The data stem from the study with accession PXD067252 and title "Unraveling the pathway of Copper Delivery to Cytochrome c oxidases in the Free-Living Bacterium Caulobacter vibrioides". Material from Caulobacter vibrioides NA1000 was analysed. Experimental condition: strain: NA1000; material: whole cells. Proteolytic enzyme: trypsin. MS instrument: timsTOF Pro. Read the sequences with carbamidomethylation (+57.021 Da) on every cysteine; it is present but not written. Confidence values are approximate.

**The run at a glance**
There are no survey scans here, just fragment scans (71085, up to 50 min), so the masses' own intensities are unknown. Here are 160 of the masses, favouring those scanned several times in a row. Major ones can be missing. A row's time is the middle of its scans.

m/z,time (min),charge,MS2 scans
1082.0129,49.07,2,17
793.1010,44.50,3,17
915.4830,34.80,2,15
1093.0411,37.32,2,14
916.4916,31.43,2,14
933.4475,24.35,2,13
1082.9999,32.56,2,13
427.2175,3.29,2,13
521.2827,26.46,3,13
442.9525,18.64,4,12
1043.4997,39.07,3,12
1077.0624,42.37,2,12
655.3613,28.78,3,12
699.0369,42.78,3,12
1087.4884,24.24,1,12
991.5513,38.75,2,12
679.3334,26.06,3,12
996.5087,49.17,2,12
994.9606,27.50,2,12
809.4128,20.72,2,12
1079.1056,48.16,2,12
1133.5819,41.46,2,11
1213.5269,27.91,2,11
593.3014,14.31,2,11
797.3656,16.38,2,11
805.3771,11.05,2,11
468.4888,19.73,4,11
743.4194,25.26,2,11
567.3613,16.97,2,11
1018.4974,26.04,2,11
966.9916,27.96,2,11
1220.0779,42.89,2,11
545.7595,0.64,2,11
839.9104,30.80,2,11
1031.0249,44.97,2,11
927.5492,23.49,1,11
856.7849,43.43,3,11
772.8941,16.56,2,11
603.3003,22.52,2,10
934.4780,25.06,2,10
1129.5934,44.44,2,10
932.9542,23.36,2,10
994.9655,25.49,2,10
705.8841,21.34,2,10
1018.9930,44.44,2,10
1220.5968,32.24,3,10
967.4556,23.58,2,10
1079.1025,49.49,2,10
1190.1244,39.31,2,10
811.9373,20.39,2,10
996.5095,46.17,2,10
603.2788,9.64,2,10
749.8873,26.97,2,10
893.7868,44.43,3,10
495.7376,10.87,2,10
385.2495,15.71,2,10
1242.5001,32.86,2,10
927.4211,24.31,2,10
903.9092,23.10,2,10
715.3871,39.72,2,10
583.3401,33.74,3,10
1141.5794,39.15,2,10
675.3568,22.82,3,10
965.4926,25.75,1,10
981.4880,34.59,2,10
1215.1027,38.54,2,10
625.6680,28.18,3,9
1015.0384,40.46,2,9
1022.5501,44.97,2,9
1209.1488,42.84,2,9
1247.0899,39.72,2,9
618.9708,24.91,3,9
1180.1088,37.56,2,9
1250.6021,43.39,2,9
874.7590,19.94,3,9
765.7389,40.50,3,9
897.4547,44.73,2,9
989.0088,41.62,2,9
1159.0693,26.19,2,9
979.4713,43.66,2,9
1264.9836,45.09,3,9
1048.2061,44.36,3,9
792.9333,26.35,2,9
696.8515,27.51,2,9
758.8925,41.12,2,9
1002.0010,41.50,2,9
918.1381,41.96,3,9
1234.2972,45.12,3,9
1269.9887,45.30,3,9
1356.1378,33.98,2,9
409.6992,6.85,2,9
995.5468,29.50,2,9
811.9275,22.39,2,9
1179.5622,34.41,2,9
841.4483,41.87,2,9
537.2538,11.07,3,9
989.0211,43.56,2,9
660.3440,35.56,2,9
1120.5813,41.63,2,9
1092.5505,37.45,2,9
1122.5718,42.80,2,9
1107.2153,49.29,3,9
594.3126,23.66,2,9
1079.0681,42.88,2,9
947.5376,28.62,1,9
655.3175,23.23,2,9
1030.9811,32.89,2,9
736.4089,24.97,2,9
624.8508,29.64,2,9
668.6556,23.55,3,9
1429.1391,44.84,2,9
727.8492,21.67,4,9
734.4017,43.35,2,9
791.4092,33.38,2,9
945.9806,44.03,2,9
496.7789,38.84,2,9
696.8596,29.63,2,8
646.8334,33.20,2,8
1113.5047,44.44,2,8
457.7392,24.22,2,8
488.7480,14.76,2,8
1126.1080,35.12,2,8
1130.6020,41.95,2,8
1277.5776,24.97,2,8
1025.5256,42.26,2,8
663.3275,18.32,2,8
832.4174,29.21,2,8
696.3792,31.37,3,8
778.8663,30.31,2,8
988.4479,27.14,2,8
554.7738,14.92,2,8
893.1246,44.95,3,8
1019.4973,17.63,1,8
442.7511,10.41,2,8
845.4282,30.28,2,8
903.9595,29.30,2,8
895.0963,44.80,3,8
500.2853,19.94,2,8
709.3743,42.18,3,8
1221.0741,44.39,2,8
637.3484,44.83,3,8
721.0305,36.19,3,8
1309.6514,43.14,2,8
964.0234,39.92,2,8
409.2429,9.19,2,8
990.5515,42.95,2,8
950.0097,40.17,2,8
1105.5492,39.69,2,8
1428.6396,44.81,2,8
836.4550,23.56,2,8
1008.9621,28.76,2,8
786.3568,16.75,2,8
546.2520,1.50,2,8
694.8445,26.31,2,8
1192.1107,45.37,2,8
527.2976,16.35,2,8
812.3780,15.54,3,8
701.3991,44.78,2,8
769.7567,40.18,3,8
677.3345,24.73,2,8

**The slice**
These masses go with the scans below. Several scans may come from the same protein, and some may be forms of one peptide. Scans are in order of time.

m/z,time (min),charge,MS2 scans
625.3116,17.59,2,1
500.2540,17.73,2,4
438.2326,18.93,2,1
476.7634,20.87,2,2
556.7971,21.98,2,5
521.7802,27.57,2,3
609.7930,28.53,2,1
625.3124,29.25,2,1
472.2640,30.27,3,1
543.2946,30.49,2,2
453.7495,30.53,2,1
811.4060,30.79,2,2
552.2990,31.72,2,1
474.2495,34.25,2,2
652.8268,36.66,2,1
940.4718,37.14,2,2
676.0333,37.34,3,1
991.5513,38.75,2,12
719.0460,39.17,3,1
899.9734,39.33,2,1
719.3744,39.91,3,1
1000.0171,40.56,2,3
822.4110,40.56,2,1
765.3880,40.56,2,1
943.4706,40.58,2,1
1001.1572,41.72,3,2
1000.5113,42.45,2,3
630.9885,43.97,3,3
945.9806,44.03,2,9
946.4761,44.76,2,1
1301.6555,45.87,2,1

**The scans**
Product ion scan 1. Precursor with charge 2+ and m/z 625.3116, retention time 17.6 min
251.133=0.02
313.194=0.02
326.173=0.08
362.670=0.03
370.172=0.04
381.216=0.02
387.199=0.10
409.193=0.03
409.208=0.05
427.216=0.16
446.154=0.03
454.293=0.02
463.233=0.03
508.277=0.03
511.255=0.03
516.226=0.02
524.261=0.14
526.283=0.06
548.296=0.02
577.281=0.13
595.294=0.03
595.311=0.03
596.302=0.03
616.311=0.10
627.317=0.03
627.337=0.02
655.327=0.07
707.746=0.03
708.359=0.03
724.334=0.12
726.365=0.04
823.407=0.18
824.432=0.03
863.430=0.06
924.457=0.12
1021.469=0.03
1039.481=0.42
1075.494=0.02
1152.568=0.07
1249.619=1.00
Proposed sequence: PIDTVEAHPDR (confidence 0.99)
Protein: Bifunctional protein PutA (putA, A0A0H3C5Q1)
Fragment annotation: 326.173: b(3)+; 362.670: y(6)++; 370.172: y(3)-NH3+; 387.199: y(3)+; 409.208: b(4)-H2O+; 427.216: b(4)+; 508.277: b(5)-H2O+; 524.261: y(4)+; 526.283: b(5)+; 577.281: y(5)-H2O+; 595.294: y(5)+; 616.311: precursor-H2O++; 627.337: a(6)+; 655.327: b(6)+; 708.359: b(7)-H2O+; 724.334: y(6)+; 726.365: b(7)+; 823.407: y(7)+; 863.430: b(8)+; 924.457: y(8)+; 1021.469: y(9)-H2O+; 1039.481: y(9)+; 1075.494: b(10)+; 1152.568: y(10)+; 1249.619: precursor+

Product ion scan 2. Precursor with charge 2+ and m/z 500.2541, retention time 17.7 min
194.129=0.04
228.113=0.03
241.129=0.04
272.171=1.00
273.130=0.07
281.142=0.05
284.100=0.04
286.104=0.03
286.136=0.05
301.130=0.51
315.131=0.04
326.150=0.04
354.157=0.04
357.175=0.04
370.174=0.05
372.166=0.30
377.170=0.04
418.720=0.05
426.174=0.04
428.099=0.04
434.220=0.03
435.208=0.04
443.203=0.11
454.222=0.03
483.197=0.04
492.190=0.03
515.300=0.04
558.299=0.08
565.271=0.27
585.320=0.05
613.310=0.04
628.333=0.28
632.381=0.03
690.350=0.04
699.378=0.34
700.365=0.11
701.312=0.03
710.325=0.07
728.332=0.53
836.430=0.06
Proposed sequence: YHAAGLDPR (confidence 0.99)
Protein: Bifunctional protein PutA (putA, A0A0H3C5Q1)
Fragment annotation: 272.171: y(2)+; 273.130: a(2)+; 301.130: b(2)+; 354.157: b(3)-H2O+; 357.175: AGLD internal; 370.174: y(3)-NH3+; 372.166: b(3)+; 418.720: y(8)++; 443.203: b(4)+; 613.310: b(6)+; 628.333: y(6)+; 699.378: y(7)+; 710.325: b(7)-H2O+; 728.332: b(7)+; 836.430: y(8)+

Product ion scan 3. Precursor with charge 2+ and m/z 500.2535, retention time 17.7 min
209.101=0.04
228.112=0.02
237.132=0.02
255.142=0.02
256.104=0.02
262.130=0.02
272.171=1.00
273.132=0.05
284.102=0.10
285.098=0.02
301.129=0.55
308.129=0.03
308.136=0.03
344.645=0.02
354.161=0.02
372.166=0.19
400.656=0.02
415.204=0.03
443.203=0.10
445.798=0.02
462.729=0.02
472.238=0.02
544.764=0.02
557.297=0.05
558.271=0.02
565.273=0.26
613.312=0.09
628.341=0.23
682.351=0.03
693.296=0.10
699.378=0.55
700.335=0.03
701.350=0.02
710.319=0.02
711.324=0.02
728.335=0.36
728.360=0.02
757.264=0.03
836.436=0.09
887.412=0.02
The same precursor as scan 2 and at about the same time. Recurring here: that scan's b(3)+, b(4)+, b(6)+, b(7)+, y(2)+, y(6)+, y(7)+ and y(8)+.
Proposed sequence: YHAAGLDPR (confidence 0.99)
Protein: Bifunctional protein PutA (putA, A0A0H3C5Q1)
Fragment annotation: 209.101: HA internal; 255.142: y(2)-NH3+; 272.171: y(2)+; 273.132: a(2)+; 301.129: b(2)+; 372.166: b(3)+; 443.203: b(4)+; 613.312: b(6)+; 628.341: y(6)+; 682.351: y(7)-NH3+; 699.378: y(7)+; 700.335: a(7)+; 710.319: b(7)-H2O+; 728.335: b(7)+; 836.436: y(8)+

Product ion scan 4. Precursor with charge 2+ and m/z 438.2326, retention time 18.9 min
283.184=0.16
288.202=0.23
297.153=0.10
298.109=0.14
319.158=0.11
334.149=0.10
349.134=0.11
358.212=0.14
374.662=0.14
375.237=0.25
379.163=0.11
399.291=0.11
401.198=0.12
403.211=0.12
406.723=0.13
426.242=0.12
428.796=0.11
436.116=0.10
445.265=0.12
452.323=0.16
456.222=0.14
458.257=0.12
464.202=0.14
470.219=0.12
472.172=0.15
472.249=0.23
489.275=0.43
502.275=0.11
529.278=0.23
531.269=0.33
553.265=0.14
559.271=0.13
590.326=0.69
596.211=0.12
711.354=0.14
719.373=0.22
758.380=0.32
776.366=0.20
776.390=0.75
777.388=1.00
Proposed sequence: VGETNSLR (confidence 0.99)
Protein: Bifunctional protein PutA (putA, A0A0H3C5Q1)
Fragment annotation: 288.202: y(2)+; 358.212: y(3)-NH3+; 375.237: y(3)+; 472.249: y(4)-NH3+; 489.275: y(4)+; 590.326: y(5)+; 719.373: y(6)+; 758.380: y(7)-H2O+; 776.390: y(7)+

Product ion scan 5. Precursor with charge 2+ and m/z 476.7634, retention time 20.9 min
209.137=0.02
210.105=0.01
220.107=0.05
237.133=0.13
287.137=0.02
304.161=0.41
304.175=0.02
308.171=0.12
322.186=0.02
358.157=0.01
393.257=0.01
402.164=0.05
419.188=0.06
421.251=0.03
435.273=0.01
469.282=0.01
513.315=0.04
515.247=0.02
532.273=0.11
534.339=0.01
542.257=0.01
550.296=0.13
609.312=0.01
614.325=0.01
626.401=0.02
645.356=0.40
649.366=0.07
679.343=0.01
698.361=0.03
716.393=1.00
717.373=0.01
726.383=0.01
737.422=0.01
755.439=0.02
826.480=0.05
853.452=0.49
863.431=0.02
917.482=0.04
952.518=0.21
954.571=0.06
Proposed sequence: VHALLDER (confidence 0.99)
Protein: Bifunctional protein PutA (putA, A0A0H3C5Q1)
Fragment annotation: 209.137: a(2)+; 237.133: b(2)+; 287.137: y(2)-NH3+; 304.161: y(2)+; 308.171: b(3)+; 322.186: HAL internal; 393.257: a(4)+; 402.164: y(3)-NH3+; 419.188: y(3)+; 421.251: b(4)+; 435.273: HALL internal; 515.247: y(4)-NH3+; 532.273: y(4)+; 534.339: b(5)+; 645.356: y(5)+; 649.366: b(6)+; 716.393: y(6)+; 853.452: y(7)+; 952.518: precursor+

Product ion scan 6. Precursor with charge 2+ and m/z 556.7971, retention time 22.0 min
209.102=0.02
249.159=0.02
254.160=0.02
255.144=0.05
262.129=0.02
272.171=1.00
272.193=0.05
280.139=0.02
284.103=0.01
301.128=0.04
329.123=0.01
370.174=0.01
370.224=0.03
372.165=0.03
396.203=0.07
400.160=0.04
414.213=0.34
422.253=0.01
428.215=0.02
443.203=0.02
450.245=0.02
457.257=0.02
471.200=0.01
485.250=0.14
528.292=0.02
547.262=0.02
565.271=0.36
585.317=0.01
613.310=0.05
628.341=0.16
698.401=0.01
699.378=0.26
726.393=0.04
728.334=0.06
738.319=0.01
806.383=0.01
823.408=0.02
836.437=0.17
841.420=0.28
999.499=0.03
Relative to scan 2, the neutral mass is about 113.09 Da heavier. Shared peaks include scan 2's y(2)+, y(6)+, y(7)+ and y(8)+. Shifted by that mass: that scan's b(2)+ to 414.213 (b(3)+ here), b(3)+ to 485.250 (b(4)+ here), b(6)+ to 726.393 (b(7)+ here), b(7)+ to 841.420 (b(8)+ here).
Proposed sequence: LYHAAGLDPR (confidence 0.99)
Protein: Bifunctional protein PutA (putA, A0A0H3C5Q1)
Fragment annotation: 209.102: HA internal; 249.159: a(2)+; 254.160: y(2)-H2O+; 255.144: y(2)-NH3+; 272.171: y(2)+; 280.139: HAA internal; 301.128: YH internal; 370.174: y(3)-NH3+; 372.165: YHA internal; 396.203: b(3)-H2O+; 414.213: b(3)+; 443.203: YHAA internal; 457.257: a(4)+; 485.250: b(4)+; 585.317: a(6)+; 613.310: b(6)+; 628.341: y(6)+; 698.401: a(7)+; 699.378: y(7)+; 726.393: b(7)+; 823.408: b(8)-H2O+; 836.437: y(8)+; 841.420: b(8)+; 999.499: y(9)+

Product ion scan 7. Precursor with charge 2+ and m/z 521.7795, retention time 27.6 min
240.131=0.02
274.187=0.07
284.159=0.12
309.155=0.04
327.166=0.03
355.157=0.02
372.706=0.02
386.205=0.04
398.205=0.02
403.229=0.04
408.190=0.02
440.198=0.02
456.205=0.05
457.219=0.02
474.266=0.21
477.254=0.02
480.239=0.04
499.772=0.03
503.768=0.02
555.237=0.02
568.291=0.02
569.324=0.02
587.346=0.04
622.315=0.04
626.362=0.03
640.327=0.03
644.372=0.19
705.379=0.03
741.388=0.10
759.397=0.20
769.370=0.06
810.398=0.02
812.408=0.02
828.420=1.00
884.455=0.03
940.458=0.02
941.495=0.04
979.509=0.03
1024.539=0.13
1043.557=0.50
Proposed sequence: TLS[Dehydrated]DGIAEVR (confidence 0.85)
Protein: Bifunctional protein PutA (putA, A0A0H3C5Q1)
Fragment annotation: 274.187: y(2)+; 284.159: b(3)+; 355.157: LS[Dehydrated]DG internal; 386.205: y(3)-NH3+; 403.229: y(3)+; 456.205: b(5)+; 474.266: y(4)+; 587.346: y(5)+; 622.315: b(7)-H2O+; 626.362: y(6)-H2O+; 640.327: b(7)+; 644.372: y(6)+; 741.388: y(7)-H2O+; 759.397: y(7)+; 769.370: b(8)+; 828.420: y(8)+; 941.495: y(9)+

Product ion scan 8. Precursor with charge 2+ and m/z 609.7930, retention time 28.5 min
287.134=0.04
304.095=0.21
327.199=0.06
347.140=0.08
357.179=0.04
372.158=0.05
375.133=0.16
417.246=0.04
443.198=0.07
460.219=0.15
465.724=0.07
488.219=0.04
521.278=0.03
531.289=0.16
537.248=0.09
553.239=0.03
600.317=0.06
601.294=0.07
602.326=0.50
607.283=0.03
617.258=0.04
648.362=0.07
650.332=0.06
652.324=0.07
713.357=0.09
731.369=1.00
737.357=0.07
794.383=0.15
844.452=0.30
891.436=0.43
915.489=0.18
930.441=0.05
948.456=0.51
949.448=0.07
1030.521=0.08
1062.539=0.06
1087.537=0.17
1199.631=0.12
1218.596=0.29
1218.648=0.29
Proposed sequence: MGDALEANIER (confidence 0.99)
Protein: Bifunctional protein PutA (putA, A0A0H3C5Q1)
Fragment annotation: 287.134: y(2)-NH3+; 304.095: b(3)+; 347.140: a(4)+; 357.179: y(6)-H2O++; 375.133: b(4)+; 417.246: y(3)+; 460.219: a(5)+; 488.219: b(5)+; 531.289: y(4)+; 602.326: y(5)+; 617.258: b(6)+; 713.357: y(6)-H2O+; 731.369: y(6)+; 844.452: y(7)+; 915.489: y(8)+; 1030.521: y(9)+; 1087.537: y(10)+

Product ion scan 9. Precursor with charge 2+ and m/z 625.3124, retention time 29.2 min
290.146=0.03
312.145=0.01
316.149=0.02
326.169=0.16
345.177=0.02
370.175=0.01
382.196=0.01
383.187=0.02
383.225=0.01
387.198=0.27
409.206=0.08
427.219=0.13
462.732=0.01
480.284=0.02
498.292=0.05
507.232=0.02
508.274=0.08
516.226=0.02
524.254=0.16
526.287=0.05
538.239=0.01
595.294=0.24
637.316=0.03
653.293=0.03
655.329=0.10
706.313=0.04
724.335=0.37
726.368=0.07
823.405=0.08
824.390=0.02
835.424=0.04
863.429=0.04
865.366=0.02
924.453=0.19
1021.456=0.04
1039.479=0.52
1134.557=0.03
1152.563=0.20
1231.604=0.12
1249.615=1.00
The same precursor as scan 1, but 12 min later. Shared peaks include scan 1's y(3)+, y(4)+, y(5)+, y(6)+, y(7)+, y(8)+, y(9)+ and y(10)+.
Proposed sequence: PIDTVEAHPDR (confidence 0.99)
Protein: Bifunctional protein PutA (putA, A0A0H3C5Q1)
Fragment annotation: 290.146: y(2)+; 316.149: DTV internal; 326.169: b(3)+; 370.175: y(3)-NH3+; 387.198: y(3)+; 409.206: b(4)-H2O+; 427.219: b(4)+; 462.732: y(8)++; 498.292: a(5)+; 507.232: y(4)-NH3+; 508.274: b(5)-H2O+; 524.254: y(4)+; 526.287: b(5)+; 595.294: y(5)+; 637.316: b(6)-H2O+; 655.329: b(6)+; 724.335: y(6)+; 726.368: b(7)+; 823.405: y(7)+; 863.429: b(8)+; 924.453: y(8)+; 1039.479: y(9)+; 1134.557: y(10)-H2O+; 1152.563: y(10)+; 1249.615: precursor+

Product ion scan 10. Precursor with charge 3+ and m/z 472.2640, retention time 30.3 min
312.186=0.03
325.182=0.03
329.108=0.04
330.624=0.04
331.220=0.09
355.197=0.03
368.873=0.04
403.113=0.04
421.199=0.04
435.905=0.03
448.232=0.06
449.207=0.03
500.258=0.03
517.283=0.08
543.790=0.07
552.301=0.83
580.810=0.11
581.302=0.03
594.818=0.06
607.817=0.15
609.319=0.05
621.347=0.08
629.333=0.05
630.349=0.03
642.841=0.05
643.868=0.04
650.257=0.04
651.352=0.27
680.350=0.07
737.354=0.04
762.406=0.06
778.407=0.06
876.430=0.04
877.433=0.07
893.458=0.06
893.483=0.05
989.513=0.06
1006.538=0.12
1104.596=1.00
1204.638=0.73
Proposed sequence: IPTPINVYGERR (confidence 0.99)
Protein: Bifunctional protein PutA (putA, A0A0H3C5Q1)
Fragment annotation: 331.220: y(2)+; 500.258: y(4)-NH3+; 517.283: y(4)+; 543.790: y(9)-NH3++; 552.301: y(9)++; 642.841: y(11)-NH3++; 651.352: y(11)++; 680.350: y(5)+; 876.430: y(7)-NH3+; 893.458: y(7)+; 989.513: y(8)-NH3+; 1006.538: y(8)+; 1204.638: y(10)+

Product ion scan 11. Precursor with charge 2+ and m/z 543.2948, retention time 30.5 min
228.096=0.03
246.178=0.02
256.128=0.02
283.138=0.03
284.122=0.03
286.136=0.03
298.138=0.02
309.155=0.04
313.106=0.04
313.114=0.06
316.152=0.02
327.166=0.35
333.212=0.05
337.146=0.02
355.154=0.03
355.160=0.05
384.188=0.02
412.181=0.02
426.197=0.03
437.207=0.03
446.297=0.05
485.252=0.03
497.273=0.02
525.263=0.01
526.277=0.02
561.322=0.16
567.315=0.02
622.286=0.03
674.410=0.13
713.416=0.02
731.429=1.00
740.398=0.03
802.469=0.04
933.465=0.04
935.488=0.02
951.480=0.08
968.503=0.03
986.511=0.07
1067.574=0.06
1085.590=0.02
Proposed sequence: VN[Ammonia-loss]SAGLDLSVK (confidence 0.75)
Protein: Bifunctional protein PutA (putA, A0A0H3C5Q1), if the peptide is right
Fragment annotation: 246.178: y(2)+; 256.128: a(3)+; 284.122: b(3)+; 286.136: GLD internal; 298.138: DLS-H2O internal; 313.114: N[Ammonia-loss]SAG internal; 316.152: DLS internal; 327.166: a(4)+; 333.212: y(3)+; 337.146: b(4)-H2O+; 355.160: b(4)+; 384.188: a(5)+; 412.181: b(5)+; 446.297: y(4)+; 485.252: y(10)-NH3++; 497.273: a(6)+; 525.263: b(6)+; 561.322: y(5)+; 622.286: b(7)-H2O+; 674.410: y(6)+; 713.416: y(7)-H2O+; 731.429: y(7)+; 802.469: y(8)+; 968.503: y(10)-H2O+; 986.511: y(10)+

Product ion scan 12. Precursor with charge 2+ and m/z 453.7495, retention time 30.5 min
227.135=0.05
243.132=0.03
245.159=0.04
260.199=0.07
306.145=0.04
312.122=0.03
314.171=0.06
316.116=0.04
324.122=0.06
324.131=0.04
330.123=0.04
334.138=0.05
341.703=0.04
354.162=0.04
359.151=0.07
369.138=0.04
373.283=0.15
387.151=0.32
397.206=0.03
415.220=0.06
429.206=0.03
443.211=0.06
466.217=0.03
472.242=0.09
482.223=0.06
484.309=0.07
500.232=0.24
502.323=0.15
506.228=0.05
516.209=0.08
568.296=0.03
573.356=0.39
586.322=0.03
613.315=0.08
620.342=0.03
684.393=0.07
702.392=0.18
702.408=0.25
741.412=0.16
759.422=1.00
Proposed sequence: FGEAEILK (confidence 0.99)
Protein: Bifunctional protein PutA (putA, A0A0H3C5Q1)
Fragment annotation: 243.132: EI internal; 260.199: y(2)+; 306.145: a(3)+; 314.171: AEI internal; 334.138: b(3)+; 373.283: y(3)+; 387.151: GEAE internal; 443.211: EAEI internal; 484.309: y(4)-H2O+; 502.323: y(4)+; 516.209: b(5)-H2O+; 573.356: y(5)+; 684.393: y(6)-H2O+; 702.408: y(6)+; 741.412: y(7)-H2O+; 759.422: y(7)+

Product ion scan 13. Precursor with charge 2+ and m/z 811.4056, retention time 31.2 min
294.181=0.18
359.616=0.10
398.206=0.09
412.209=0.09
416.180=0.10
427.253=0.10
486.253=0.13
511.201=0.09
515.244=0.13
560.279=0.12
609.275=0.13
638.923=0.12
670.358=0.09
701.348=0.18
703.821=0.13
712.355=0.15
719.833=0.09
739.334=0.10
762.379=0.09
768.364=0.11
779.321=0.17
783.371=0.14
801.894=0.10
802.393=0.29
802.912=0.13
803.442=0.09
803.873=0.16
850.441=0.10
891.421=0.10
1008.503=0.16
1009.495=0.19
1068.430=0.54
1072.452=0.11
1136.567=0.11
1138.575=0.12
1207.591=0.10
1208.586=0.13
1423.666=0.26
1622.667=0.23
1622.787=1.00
Proposed sequence: VVSEAQSAQIDEAFK (confidence 0.99)
Protein: Bifunctional protein PutA (putA, A0A0H3C5Q1)
Fragment annotation: 294.181: y(2)+; 416.180: SEAQ internal; 486.253: b(5)+; 560.279: y(10)-NH3++; 701.348: b(7)+; 703.821: y(13)-NH3++; 802.393: precursor-H2O++; 850.441: y(7)+; 1008.503: y(9)+; 1136.567: y(10)+; 1207.591: y(11)+; 1208.586: y(11)+ iso1; 1423.666: y(13)+

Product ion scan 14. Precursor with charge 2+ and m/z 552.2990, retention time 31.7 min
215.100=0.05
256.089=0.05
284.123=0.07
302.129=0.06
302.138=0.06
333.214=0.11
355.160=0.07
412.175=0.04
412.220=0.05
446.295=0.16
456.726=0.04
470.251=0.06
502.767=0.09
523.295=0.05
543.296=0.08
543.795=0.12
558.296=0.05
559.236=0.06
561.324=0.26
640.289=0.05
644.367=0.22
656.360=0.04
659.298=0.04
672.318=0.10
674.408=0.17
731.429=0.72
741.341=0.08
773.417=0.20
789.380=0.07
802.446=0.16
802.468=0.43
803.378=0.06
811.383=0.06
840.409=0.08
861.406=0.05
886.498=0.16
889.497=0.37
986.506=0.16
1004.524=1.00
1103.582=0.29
Proposed sequence: VN[Deamidated]SAGLDLSVK (confidence 0.99)
Protein: Bifunctional protein PutA (putA, A0A0H3C5Q1)
Fragment annotation: 215.100: b(2)+; 284.123: b(3)-H2O+; 302.138: b(3)+; 333.214: y(3)+; 355.160: b(4)-H2O+; 446.295: y(4)+; 502.767: y(10)++; 543.296: precursor-H2O++; 561.324: y(5)+; 640.289: b(7)-H2O+; 674.408: y(6)+; 731.429: y(7)+; 802.468: y(8)+; 840.409: b(9)-H2O+; 889.497: y(9)+; 986.506: y(10)-H2O+; 1004.524: y(10)+

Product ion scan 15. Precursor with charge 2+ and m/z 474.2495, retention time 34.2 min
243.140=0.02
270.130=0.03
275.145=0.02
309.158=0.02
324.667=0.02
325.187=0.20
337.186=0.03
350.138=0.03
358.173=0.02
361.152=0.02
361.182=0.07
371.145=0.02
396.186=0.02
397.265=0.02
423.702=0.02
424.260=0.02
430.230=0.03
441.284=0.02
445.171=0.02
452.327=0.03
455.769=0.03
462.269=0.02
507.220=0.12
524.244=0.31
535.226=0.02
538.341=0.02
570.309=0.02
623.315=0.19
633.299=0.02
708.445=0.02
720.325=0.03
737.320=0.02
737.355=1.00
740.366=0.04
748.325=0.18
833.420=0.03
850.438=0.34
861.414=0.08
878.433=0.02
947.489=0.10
Proposed sequence: PINVYGER (confidence 0.99)
Protein: Bifunctional protein PutA (putA, A0A0H3C5Q1)
Fragment annotation: 325.187: b(3)+; 361.182: y(3)+; 507.220: y(4)-NH3+; 524.244: y(4)+; 623.315: y(5)+; 720.325: y(6)-NH3+; 737.355: y(6)+; 833.420: y(7)-NH3+; 850.438: y(7)+; 947.489: precursor+

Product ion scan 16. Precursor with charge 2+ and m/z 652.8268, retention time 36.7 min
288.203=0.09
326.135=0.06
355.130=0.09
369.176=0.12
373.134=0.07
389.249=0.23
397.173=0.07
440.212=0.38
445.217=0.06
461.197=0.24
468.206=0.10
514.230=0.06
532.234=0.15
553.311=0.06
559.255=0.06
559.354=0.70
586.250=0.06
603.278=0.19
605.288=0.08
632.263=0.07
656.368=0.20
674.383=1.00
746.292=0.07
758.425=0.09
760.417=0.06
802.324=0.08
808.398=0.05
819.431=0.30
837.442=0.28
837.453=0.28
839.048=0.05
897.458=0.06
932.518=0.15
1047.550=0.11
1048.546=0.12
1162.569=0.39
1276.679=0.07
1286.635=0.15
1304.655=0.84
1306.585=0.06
Proposed sequence: AADDLYD[Dehydrated]GITLR (confidence 0.50)
Protein: Bifunctional protein PutA (putA, A0A0H3C5Q1), if the peptide is right
Fragment annotation: 288.203: y(2)+; 369.176: D[Dehydrated]GIT internal; 373.134: b(4)+; 389.249: y(3)+; 468.206: b(5)-H2O+; 559.354: y(5)+; 656.368: y(6)+; 746.292: b(7)+; 819.431: y(7)+; 932.518: y(8)+; 1047.550: y(9)+; 1048.546: y(9)+ iso1; 1162.569: y(10)+

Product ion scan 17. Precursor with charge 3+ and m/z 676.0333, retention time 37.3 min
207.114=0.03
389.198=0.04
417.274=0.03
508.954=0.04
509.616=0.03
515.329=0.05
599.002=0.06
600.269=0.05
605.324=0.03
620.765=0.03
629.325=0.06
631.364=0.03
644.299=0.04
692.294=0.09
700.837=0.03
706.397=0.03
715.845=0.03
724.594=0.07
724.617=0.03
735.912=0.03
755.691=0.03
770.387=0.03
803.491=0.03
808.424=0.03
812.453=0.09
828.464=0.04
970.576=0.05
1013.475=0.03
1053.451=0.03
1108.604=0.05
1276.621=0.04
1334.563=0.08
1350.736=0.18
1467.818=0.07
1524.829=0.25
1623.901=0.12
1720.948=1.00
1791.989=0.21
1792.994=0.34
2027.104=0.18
Proposed sequence: AYAPVGGHEDLLPYLVRR (confidence 0.90)
Protein: Bifunctional protein PutA (putA, A0A0H3C5Q1)
Fragment annotation: 207.114: a(2)+; 515.329: y(8)++; 803.491: y(6)+; 812.453: y(14)++; 1467.818: y(12)+; 1524.829: y(13)+; 1623.901: y(14)+; 1720.948: y(15)+; 1791.989: y(16)+; 1792.994: y(16)+ iso1

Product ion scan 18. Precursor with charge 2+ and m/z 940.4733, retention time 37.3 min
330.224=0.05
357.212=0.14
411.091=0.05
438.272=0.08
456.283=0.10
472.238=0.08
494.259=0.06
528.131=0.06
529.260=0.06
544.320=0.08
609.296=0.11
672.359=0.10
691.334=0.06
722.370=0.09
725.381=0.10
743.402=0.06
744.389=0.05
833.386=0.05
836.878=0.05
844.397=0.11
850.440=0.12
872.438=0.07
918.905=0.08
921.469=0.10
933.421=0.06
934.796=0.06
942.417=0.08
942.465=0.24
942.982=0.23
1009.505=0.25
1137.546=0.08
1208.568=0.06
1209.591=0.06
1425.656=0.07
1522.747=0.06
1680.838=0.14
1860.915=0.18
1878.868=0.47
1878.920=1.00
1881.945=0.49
Proposed sequence: TVGVVSEAQ[Deamidated]SAQIDEAFK (confidence 0.80); or TVGVVSEAQSAQIDEAFK selected as M+1 (confidence 0.10)
Either deamidation, or the instrument picked a heavier isotope.
Protein: Bifunctional protein PutA (putA, A0A0H3C5Q1)
Fragment annotation (best match): 357.212: b(4)+; 438.272: b(5)-H2O+; 456.283: b(5)+; 494.259: y(4)+; 609.296: y(5)+; 672.359: b(7)+; 722.370: y(6)+; 725.381: b(8)-H2O+; 743.402: b(8)+; 850.440: y(7)+; 872.438: b(9)+; 921.469: y(8)+; 1137.546: y(10)+; 1208.568: y(11)+

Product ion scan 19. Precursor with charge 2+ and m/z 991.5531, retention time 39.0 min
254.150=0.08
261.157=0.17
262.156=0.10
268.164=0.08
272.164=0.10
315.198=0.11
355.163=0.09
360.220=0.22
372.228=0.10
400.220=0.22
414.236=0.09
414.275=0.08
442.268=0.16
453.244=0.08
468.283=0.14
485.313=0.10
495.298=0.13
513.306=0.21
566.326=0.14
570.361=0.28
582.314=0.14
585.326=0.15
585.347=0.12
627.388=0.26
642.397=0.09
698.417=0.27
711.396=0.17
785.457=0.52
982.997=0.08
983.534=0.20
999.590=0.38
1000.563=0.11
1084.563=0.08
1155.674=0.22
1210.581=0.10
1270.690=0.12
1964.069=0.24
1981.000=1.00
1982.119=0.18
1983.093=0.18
Proposed sequence: LSAAVAAQDGVTLSAGPLVGGK (confidence 0.99)
Protein: Bifunctional protein PutA (putA, A0A0H3C5Q1)
Fragment annotation: 254.150: b(3)-H2O+; 261.157: y(3)+; 272.164: b(3)+; 360.220: y(4)+; 414.275: a(5)+; 442.268: b(5)+; 485.313: a(6)+; 495.298: b(6)-H2O+; 513.306: b(6)+; 566.326: b(7)-H2O+; 570.361: y(6)+; 627.388: y(7)+; 698.417: y(8)+; 785.457: y(9)+; 983.534: b(11)+; 999.590: y(11)+; 1084.563: b(12)+; 1155.674: y(13)+; 1270.690: y(14)+

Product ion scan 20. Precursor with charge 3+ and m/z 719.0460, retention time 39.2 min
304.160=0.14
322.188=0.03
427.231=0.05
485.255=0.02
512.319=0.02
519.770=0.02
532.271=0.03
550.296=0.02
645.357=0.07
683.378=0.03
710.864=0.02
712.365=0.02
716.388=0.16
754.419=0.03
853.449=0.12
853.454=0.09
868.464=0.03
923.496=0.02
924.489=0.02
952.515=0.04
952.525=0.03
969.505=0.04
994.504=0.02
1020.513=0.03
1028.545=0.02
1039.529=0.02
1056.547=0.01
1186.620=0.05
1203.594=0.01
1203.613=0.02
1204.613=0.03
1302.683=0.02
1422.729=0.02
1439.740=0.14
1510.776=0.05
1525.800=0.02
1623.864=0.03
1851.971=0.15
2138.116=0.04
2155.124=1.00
Compared with scan 5, the neutral mass is about 1202.60 Da heavier. Shared peaks include that scan's y(2)+, y(4)+, y(5)+, y(6)+ and y(7)+. Shifted by that mass: scan 5's b(2)+ to 1439.740 (b(13)+ here), b(3)+ to 1510.776 (b(14)+ here), b(4)+ to 1623.864 (b(15)+ here), b(6)+ to 1851.971 (b(17)+ here).
Proposed sequence: RLLENGANTSFVHALLDER (confidence 0.99)
Protein: Bifunctional protein PutA (putA, A0A0H3C5Q1)
Fragment annotation: 304.160: y(2)+; 322.188: HAL internal; 427.231: y(7)++; 485.255: b(9)++; 512.319: b(4)+; 519.770: b(10)-H2O++; 532.271: y(4)+; 550.296: y(9)++; 645.357: y(5)+; 683.378: b(6)+; 716.388: y(6)+; 754.419: b(7)+; 853.454: y(7)+; 868.464: b(8)+; 952.525: y(8)+; 969.505: b(9)+; 1028.545: a(10)+; 1039.529: b(10)-NH3+; 1056.547: b(10)+; 1186.620: y(10)+; 1203.613: b(11)+; 1204.613: b(11)+ iso1; 1302.683: b(12)+; 1422.729: b(13)-NH3+; 1439.740: b(13)+; 1510.776: b(14)+; 1623.864: b(15)+; 1851.971: b(17)+; 2155.124: precursor+

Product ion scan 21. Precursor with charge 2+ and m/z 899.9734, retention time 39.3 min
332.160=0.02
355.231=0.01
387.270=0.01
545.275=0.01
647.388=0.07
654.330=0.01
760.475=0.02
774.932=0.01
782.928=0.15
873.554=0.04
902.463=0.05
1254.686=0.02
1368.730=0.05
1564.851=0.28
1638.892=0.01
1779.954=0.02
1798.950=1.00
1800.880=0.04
Proposed sequence: YAPVGGHEDLLPYLVR (confidence 0.99)
Protein: Bifunctional protein PutA (putA, A0A0H3C5Q1)
Fragment annotation: 332.160: b(3)+; 387.270: y(3)+; 545.275: b(6)+; 647.388: y(5)+; 760.475: y(6)+; 782.928: y(14)++; 873.554: y(7)+; 1254.686: y(10)+; 1368.730: y(12)+; 1564.851: y(14)+; 1798.950: precursor+

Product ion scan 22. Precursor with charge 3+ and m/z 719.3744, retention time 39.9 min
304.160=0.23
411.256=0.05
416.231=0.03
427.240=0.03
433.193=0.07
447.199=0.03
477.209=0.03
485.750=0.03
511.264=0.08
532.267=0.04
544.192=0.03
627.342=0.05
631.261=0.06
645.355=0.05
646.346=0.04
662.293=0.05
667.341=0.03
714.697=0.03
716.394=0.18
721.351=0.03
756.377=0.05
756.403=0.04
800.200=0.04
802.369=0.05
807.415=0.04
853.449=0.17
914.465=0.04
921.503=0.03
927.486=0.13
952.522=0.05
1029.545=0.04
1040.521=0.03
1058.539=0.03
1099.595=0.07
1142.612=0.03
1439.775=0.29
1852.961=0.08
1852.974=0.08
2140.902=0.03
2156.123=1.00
Against scan 20, this peptide measures about 0.99 Da heavier. Recurring here: that scan's y(2)+, y(4)+, y(5)+, y(6)+, y(7)+ and y(8)+. Moved by the same mass, divided by the ion's charge: that scan's b(9)++ to 485.750, b(17)+ to 1852.961.
Proposed sequence: RLLEN[Deamidated]GANTSFVHALLDER (confidence 0.90)
Protein: Bifunctional protein PutA (putA, A0A0H3C5Q1)
Fragment annotation: 304.160: y(2)+; 485.750: b(9)++; 532.267: y(4)+; 627.342: b(5)+; 645.355: y(5)+; 667.341: b(6)-NH3+; 716.394: y(6)+; 756.377: b(14)++; 853.449: y(7)+; 952.522: y(8)+; 1040.521: b(10)-NH3+; 1099.595: y(9)+; 1852.961: b(17)+

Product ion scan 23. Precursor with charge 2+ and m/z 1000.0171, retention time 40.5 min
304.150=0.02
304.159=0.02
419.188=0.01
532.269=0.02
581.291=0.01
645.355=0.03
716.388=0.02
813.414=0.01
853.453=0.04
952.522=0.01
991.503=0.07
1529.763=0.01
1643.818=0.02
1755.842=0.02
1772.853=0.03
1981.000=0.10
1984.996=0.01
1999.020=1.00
Compared with scan 20, this peptide measures about 156.10 Da lighter. Recurring here: scan 20's y(2)+, y(4)+, y(5)+, y(6)+, y(7)+ and y(8)+. Moved by the same mass: that scan's b(9)+ to 813.414 (b(8)+ here).
Proposed sequence: LLENGANTSFVHALLDER (confidence 0.99)
Protein: Bifunctional protein PutA (putA, A0A0H3C5Q1)
Fragment annotation: 304.159: y(2)+; 419.188: y(3)+; 532.269: y(4)+; 581.291: b(6)-NH3+; 645.355: y(5)+; 716.388: y(6)+; 813.414: b(8)+; 853.453: y(7)+; 952.522: y(8)+; 991.503: precursor-NH3++; 1529.763: y(14)+; 1643.818: y(15)+; 1755.842: y(16)-NH3+; 1772.853: y(16)+; 1999.020: precursor+

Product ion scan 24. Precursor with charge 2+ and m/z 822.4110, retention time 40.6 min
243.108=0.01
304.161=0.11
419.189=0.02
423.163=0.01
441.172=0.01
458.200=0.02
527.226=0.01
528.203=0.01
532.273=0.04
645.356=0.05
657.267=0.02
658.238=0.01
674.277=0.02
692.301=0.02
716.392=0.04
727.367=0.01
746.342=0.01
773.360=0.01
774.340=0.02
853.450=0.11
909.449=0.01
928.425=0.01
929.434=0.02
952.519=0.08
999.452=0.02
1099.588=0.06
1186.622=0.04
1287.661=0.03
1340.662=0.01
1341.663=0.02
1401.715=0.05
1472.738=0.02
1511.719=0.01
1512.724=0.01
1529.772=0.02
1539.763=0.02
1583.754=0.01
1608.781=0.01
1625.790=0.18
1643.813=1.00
Compared with scan 23, the neutral mass is about 355.21 Da lighter. The peaks in common include that scan's y(2)+, y(3)+, y(4)+, y(5)+, y(6)+, y(7)+, y(8)+ and y(14)+. Shifted by that mass: that scan's b(8)+ to 458.200 (b(5)+ here).
Proposed sequence: NGANTSFVHALLDER (confidence 0.99)
Protein: Bifunctional protein PutA (putA, A0A0H3C5Q1)
Fragment annotation: 243.108: b(3)+; 304.161: y(2)+; 419.189: y(3)+; 441.172: b(5)-NH3+; 458.200: b(5)+; 527.226: b(6)-H2O+; 528.203: b(6)-NH3+; 532.273: y(4)+; 645.356: y(5)+; 692.301: b(7)+; 716.392: y(6)+; 773.360: b(8)-H2O+; 774.340: b(8)-NH3+; 853.450: y(7)+; 928.425: b(9)+; 952.519: y(8)+; 999.452: b(10)+; 1099.588: y(9)+; 1186.622: y(10)+; 1287.661: y(11)+; 1340.662: b(13)+; 1401.715: y(12)+; 1472.738: y(13)+; 1512.724: y(14)-NH3+; 1529.772: y(14)+; 1643.813: precursor+

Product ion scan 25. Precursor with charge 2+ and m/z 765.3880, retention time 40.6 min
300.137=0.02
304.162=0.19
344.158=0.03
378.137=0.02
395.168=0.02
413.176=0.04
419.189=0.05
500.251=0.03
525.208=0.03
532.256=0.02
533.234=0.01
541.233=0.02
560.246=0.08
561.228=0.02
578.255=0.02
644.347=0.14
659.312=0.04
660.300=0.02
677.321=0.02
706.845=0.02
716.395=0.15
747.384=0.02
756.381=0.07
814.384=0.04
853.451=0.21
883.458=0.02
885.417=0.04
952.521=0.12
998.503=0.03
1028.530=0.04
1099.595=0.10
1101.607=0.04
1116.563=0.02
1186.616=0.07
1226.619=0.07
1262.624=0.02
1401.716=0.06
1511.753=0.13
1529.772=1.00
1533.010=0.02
Relative to scan 24, this peptide measures about 114.05 Da lighter. Recurring here: that scan's y(2)+, y(3)+, y(6)+, y(7)+, y(8)+, y(9)+, y(10)+ and y(12)+. Moved by the same mass: that scan's b(5)+ to 344.158 (b(4)+ here), b(7)+ to 578.255 (b(6)+ here), b(9)+ to 814.384 (b(8)+ here), b(10)+ to 885.417 (b(9)+ here), b(13)+ to 1226.619 (b(12)+ here).
Proposed sequence: GANTSFVHALLDER (confidence 0.99)
Protein: Bifunctional protein PutA (putA, A0A0H3C5Q1)
Fragment annotation: 304.162: y(2)+; 344.158: b(4)+; 413.176: b(5)-H2O+; 419.189: y(3)+; 560.246: b(6)-H2O+; 561.228: b(6)-NH3+; 578.255: b(6)+; 644.347: y(11)++; 659.312: b(7)-H2O+; 660.300: b(7)-NH3+; 677.321: b(7)+; 716.395: y(6)+; 756.381: precursor-H2O++; 814.384: b(8)+; 853.451: y(7)+; 885.417: b(9)+; 952.521: y(8)+; 998.503: b(10)+; 1099.595: y(9)+; 1186.616: y(10)+; 1226.619: b(12)+; 1401.716: y(12)+; 1529.772: precursor+

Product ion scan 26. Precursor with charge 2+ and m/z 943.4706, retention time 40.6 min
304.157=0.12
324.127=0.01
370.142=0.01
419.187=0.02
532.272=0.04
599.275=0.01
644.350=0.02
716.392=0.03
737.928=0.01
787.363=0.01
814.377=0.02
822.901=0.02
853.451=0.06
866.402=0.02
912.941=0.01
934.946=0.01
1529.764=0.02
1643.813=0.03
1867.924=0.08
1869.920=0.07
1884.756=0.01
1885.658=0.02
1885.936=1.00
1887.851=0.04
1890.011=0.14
Against scan 23, this peptide measures about 113.09 Da lighter. Recurring here: that scan's y(2)+, y(3)+, y(4)+, y(6)+, y(7)+, y(14)+ and y(15)+.
Proposed sequence: LENGANTSFVHALLDER (confidence 0.99)
Protein: Bifunctional protein PutA (putA, A0A0H3C5Q1)
Fragment annotation: 304.157: y(2)+; 419.187: y(3)+; 532.272: y(4)+; 599.275: b(6)+; 716.392: y(6)+; 787.363: b(8)+; 853.451: y(7)+; 934.946: precursor-NH3++; 1529.764: y(14)+; 1643.813: y(15)+; 1885.936: precursor+

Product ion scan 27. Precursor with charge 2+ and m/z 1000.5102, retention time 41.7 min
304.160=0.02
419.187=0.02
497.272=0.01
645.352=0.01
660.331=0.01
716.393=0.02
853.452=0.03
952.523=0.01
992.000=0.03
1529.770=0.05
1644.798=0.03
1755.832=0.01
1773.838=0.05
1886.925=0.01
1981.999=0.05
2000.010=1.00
Compared with scan 23, this peptide measures about 0.99 Da heavier. Recurring here: that scan's y(2)+, y(3)+, y(5)+, y(6)+, y(7)+, y(8)+ and y(14)+. Shifted by that mass: that scan's y(15)+ to 1644.798, y(16)+ to 1773.838.
Proposed sequence: LLEN[Deamidated]GANTSFVHALLDER (confidence 0.98)
Protein: Bifunctional protein PutA (putA, A0A0H3C5Q1)
Fragment annotation: 304.160: y(2)+; 419.187: y(3)+; 645.352: y(5)+; 716.393: y(6)+; 853.452: y(7)+; 952.523: y(8)+; 992.000: precursor-NH3++; 1529.770: y(14)+; 1644.798: y(15)+; 1755.832: y(16)-H2O+; 1773.838: y(16)+; 1886.925: y(17)+; 2000.010: precursor+

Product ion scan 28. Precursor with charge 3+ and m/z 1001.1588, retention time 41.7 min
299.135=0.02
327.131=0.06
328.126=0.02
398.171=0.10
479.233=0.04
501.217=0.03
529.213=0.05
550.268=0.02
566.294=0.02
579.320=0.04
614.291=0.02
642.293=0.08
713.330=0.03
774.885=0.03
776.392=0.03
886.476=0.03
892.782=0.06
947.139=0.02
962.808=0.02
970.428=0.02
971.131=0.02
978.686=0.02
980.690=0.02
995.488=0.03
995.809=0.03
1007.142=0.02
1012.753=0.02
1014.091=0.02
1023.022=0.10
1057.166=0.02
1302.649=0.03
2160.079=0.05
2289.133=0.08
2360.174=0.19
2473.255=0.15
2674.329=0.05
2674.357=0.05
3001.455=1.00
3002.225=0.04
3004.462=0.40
Proposed sequence: YYAMLAEDQFGEAEILKGPVGETNSLR (confidence 0.90)
Protein: Bifunctional protein PutA (putA, A0A0H3C5Q1)
Fragment annotation: 299.135: a(2)+; 327.131: b(2)+; 398.171: b(3)+; 479.233: YAML internal; 501.217: a(4)+; 529.213: b(4)+; 579.320: y(11)++; 642.293: b(5)+; 713.330: b(6)+; 776.392: y(7)+; 995.488: precursor-NH3+++; 1023.022: y(19)++; 1302.649: y(24)++; 2160.079: y(20)+; 2289.133: y(21)+; 2360.174: y(22)+; 2473.255: y(23)+; 3001.455: precursor+

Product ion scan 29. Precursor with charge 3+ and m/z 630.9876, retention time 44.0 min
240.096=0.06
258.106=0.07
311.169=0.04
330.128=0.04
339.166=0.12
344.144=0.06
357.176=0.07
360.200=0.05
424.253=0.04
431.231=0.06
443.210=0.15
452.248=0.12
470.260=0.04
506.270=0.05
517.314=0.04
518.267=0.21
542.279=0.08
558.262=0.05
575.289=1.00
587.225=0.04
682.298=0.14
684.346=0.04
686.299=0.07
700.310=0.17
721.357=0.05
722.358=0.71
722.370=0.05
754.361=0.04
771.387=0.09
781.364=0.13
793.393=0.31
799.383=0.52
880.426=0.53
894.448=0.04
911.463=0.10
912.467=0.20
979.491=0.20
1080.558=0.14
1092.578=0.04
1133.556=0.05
Proposed sequence: EQVIDDVIVSAFGSAGQR (confidence 0.99)
Protein: Bifunctional protein PutA (putA, A0A0H3C5Q1)
Fragment annotation: 240.096: b(2)-H2O+; 258.106: b(2)+; 330.128: DDV internal; 339.166: b(3)-H2O+; 344.144: IDD internal; 357.176: b(3)+; 360.200: y(3)+; 431.231: y(4)+; 443.210: VIDD internal; 452.248: b(4)-H2O+; 470.260: b(4)+; 518.267: y(5)+; 558.262: y(6)-NH3+; 575.289: y(6)+; 682.298: b(6)-H2O+; 700.310: b(6)+; 722.358: y(7)+; 771.387: a(7)+; 781.364: b(7)-H2O+; 793.393: y(8)+; 799.383: b(7)+; 880.426: y(9)+; 894.448: b(8)-H2O+; 912.467: b(8)+; 979.491: y(10)+; 1080.558: b(10)-H2O+; 1092.578: y(11)+

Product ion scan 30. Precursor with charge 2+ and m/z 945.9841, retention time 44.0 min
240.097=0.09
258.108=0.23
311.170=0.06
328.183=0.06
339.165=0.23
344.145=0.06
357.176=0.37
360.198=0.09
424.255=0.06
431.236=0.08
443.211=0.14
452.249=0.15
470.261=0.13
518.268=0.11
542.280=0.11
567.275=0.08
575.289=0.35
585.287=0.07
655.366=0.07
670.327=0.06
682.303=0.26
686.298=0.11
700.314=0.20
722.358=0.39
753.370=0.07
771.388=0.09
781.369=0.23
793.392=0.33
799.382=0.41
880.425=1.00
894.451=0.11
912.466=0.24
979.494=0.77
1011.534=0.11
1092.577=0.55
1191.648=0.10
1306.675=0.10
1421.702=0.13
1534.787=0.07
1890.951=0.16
Same neutral mass as scan 29, at another charge and at about the same time. Shared peaks include scan 29's y(4)+, y(5)+, y(6)+, y(7)+, y(8)+, y(9)+, y(10)+ and y(11)+.
Proposed sequence: EQVIDDVIVSAFGSAGQR (confidence 0.99)
Protein: Bifunctional protein PutA (putA, A0A0H3C5Q1)
Fragment annotation: 240.097: b(2)-H2O+; 258.108: b(2)+; 339.165: b(3)-H2O+; 344.145: IDD internal; 357.176: b(3)+; 360.198: y(3)+; 431.236: y(4)+; 443.211: VIDD internal; 452.249: b(4)-H2O+; 470.261: b(4)+; 518.268: y(5)+; 567.275: b(5)-H2O+; 575.289: y(6)+; 585.287: b(5)+; 682.303: b(6)-H2O+; 700.314: b(6)+; 722.358: y(7)+; 771.388: a(7)+; 781.369: b(7)-H2O+; 793.392: y(8)+; 799.382: b(7)+; 880.425: y(9)+; 894.451: b(8)-H2O+; 912.466: b(8)+; 979.494: y(10)+; 1011.534: b(9)+; 1092.577: y(11)+; 1191.648: y(12)+; 1306.675: y(13)+; 1421.702: y(14)+; 1534.787: y(15)+; 1890.951: precursor+

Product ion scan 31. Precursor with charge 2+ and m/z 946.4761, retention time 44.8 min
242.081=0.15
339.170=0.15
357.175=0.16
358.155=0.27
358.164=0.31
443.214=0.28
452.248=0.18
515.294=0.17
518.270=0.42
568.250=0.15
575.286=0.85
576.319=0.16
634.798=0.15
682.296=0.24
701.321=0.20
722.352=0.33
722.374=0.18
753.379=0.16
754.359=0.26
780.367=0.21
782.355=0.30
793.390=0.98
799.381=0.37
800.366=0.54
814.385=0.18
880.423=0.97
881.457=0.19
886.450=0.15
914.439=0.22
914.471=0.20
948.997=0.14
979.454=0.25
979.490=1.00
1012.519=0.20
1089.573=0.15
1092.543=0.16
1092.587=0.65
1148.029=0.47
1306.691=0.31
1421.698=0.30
Proposed sequence: EQVIDDVIVSAFGSAGQR selected as M+1 (confidence 0.85)
Protein: Bifunctional protein PutA (putA, A0A0H3C5Q1)
Fragment annotation: 339.170: b(3)-H2O+; 357.175: b(3)+; 443.214: VIDD internal; 452.248: b(4)-H2O+; 518.270: y(5)+; 575.286: y(6)+; 682.296: b(6)-H2O+; 722.352: y(7)+; 782.355: b(7)-NH3+; 793.390: y(8)+; 799.381: b(7)+; 880.423: y(9)+; 881.457: y(17)++; 979.490: y(10)+; 1092.587: y(11)+; 1421.698: y(14)+

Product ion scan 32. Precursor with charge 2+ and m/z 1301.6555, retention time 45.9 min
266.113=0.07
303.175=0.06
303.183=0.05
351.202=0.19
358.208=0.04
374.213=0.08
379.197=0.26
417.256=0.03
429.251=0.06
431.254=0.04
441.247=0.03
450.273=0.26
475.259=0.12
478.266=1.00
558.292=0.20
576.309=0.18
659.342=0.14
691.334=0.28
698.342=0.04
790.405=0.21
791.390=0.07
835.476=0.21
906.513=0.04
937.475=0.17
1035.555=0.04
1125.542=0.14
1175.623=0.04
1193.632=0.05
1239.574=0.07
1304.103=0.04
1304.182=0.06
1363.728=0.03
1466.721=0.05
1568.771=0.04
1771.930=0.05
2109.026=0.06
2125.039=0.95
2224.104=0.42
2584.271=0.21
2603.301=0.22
Proposed sequence: [Gln->pyro-Glu]-QGPIVPFIAETGGLNGMFVDTTAQR (confidence 0.99)
Protein: Bifunctional protein PutA (putA, A0A0H3C5Q1)
Fragment annotation: 266.113: b(3)+; 303.175: y(2)+; 351.202: a(4)+; 374.213: y(3)+; 379.197: b(4)+; 429.251: PFIA internal; 450.273: a(5)+; 475.259: y(4)+; 478.266: b(5)+; 558.292: b(6)-NH3+; 576.309: y(5)+; 659.342: PFIAET internal; 691.334: y(6)+; 790.405: y(7)+; 835.476: b(8)+; 906.513: b(9)+; 937.475: y(8)+; 1035.555: b(10)+; 1125.542: y(10)+; 1175.623: b(12)-H2O+; 1193.632: b(12)+; 1239.574: y(11)+; 1363.728: b(14)+; 1466.721: y(14)+; 2125.039: y(20)+; 2224.104: y(21)+

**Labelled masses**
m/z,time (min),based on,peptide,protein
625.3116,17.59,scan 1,PIDTVEAHPDR,putA
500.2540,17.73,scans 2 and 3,YHAAGLDPR,putA
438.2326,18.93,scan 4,VGETNSLR,putA
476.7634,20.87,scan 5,VHALLDER,putA
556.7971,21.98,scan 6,LYHAAGLDPR,putA
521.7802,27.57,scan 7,TLS[Dehydrated]DGIAEVR,putA
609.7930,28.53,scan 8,MGDALEANIER,putA
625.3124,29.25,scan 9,PIDTVEAHPDR,putA
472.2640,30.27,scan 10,IPTPINVYGERR,putA
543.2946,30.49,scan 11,VN[Ammonia-loss]SAGLDLSVK (uncertain),"putA, if the peptide is right"
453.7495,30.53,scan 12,FGEAEILK,putA
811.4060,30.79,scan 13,VVSEAQSAQIDEAFK,putA
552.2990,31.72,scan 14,VN[Deamidated]SAGLDLSVK,putA
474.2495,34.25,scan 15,PINVYGER,putA
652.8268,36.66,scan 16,AADDLYD[Dehydrated]GITLR (only a guess),"putA, if the peptide is right"
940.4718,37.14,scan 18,TVGVVSEAQ[Deamidated]SAQIDEAFK (uncertain),putA
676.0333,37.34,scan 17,AYAPVGGHEDLLPYLVRR,putA
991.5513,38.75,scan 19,LSAAVAAQDGVTLSAGPLVGGK,putA
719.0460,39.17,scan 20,RLLENGANTSFVHALLDER,putA
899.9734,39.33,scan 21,YAPVGGHEDLLPYLVR,putA
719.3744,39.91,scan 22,RLLEN[Deamidated]GANTSFVHALLDER,putA
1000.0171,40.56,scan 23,LLENGANTSFVHALLDER,putA
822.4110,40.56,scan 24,NGANTSFVHALLDER,putA
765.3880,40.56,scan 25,GANTSFVHALLDER,putA
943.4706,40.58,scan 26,LENGANTSFVHALLDER,putA
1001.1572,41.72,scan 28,YYAMLAEDQFGEAEILKGPVGETNSLR,putA
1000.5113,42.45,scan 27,LLEN[Deamidated]GANTSFVHALLDER,putA
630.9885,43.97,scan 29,EQVIDDVIVSAFGSAGQR,putA
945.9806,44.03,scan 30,EQVIDDVIVSAFGSAGQR,putA
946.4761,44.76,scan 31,EQVIDDVIVSAFGSAGQR selected as M+1,putA
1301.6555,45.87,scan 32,[Gln->pyro-Glu]-QGPIVPFIAETGGLNGMFVDTTAQR,putA

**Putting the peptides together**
- Scans 1, 2, 3, 4, 5, 6, 7, 8, 9, 10, 12, 13, 14, 15, 17, 18, 19, 20, 21, 22, 23, 24, 25, 26, 27, 28, 29, 30, 31 and 32: 24 peptides of Bifunctional protein PutA (putA, A0A0H3C5Q1). These scans cover residues 441-476, 486-496, 500-522, 528-549, 568-585, 609-619, 631-640, 648-674, 726-735 and 780-822 of its 1029 residues. Scans 11 and 16 may belong here too.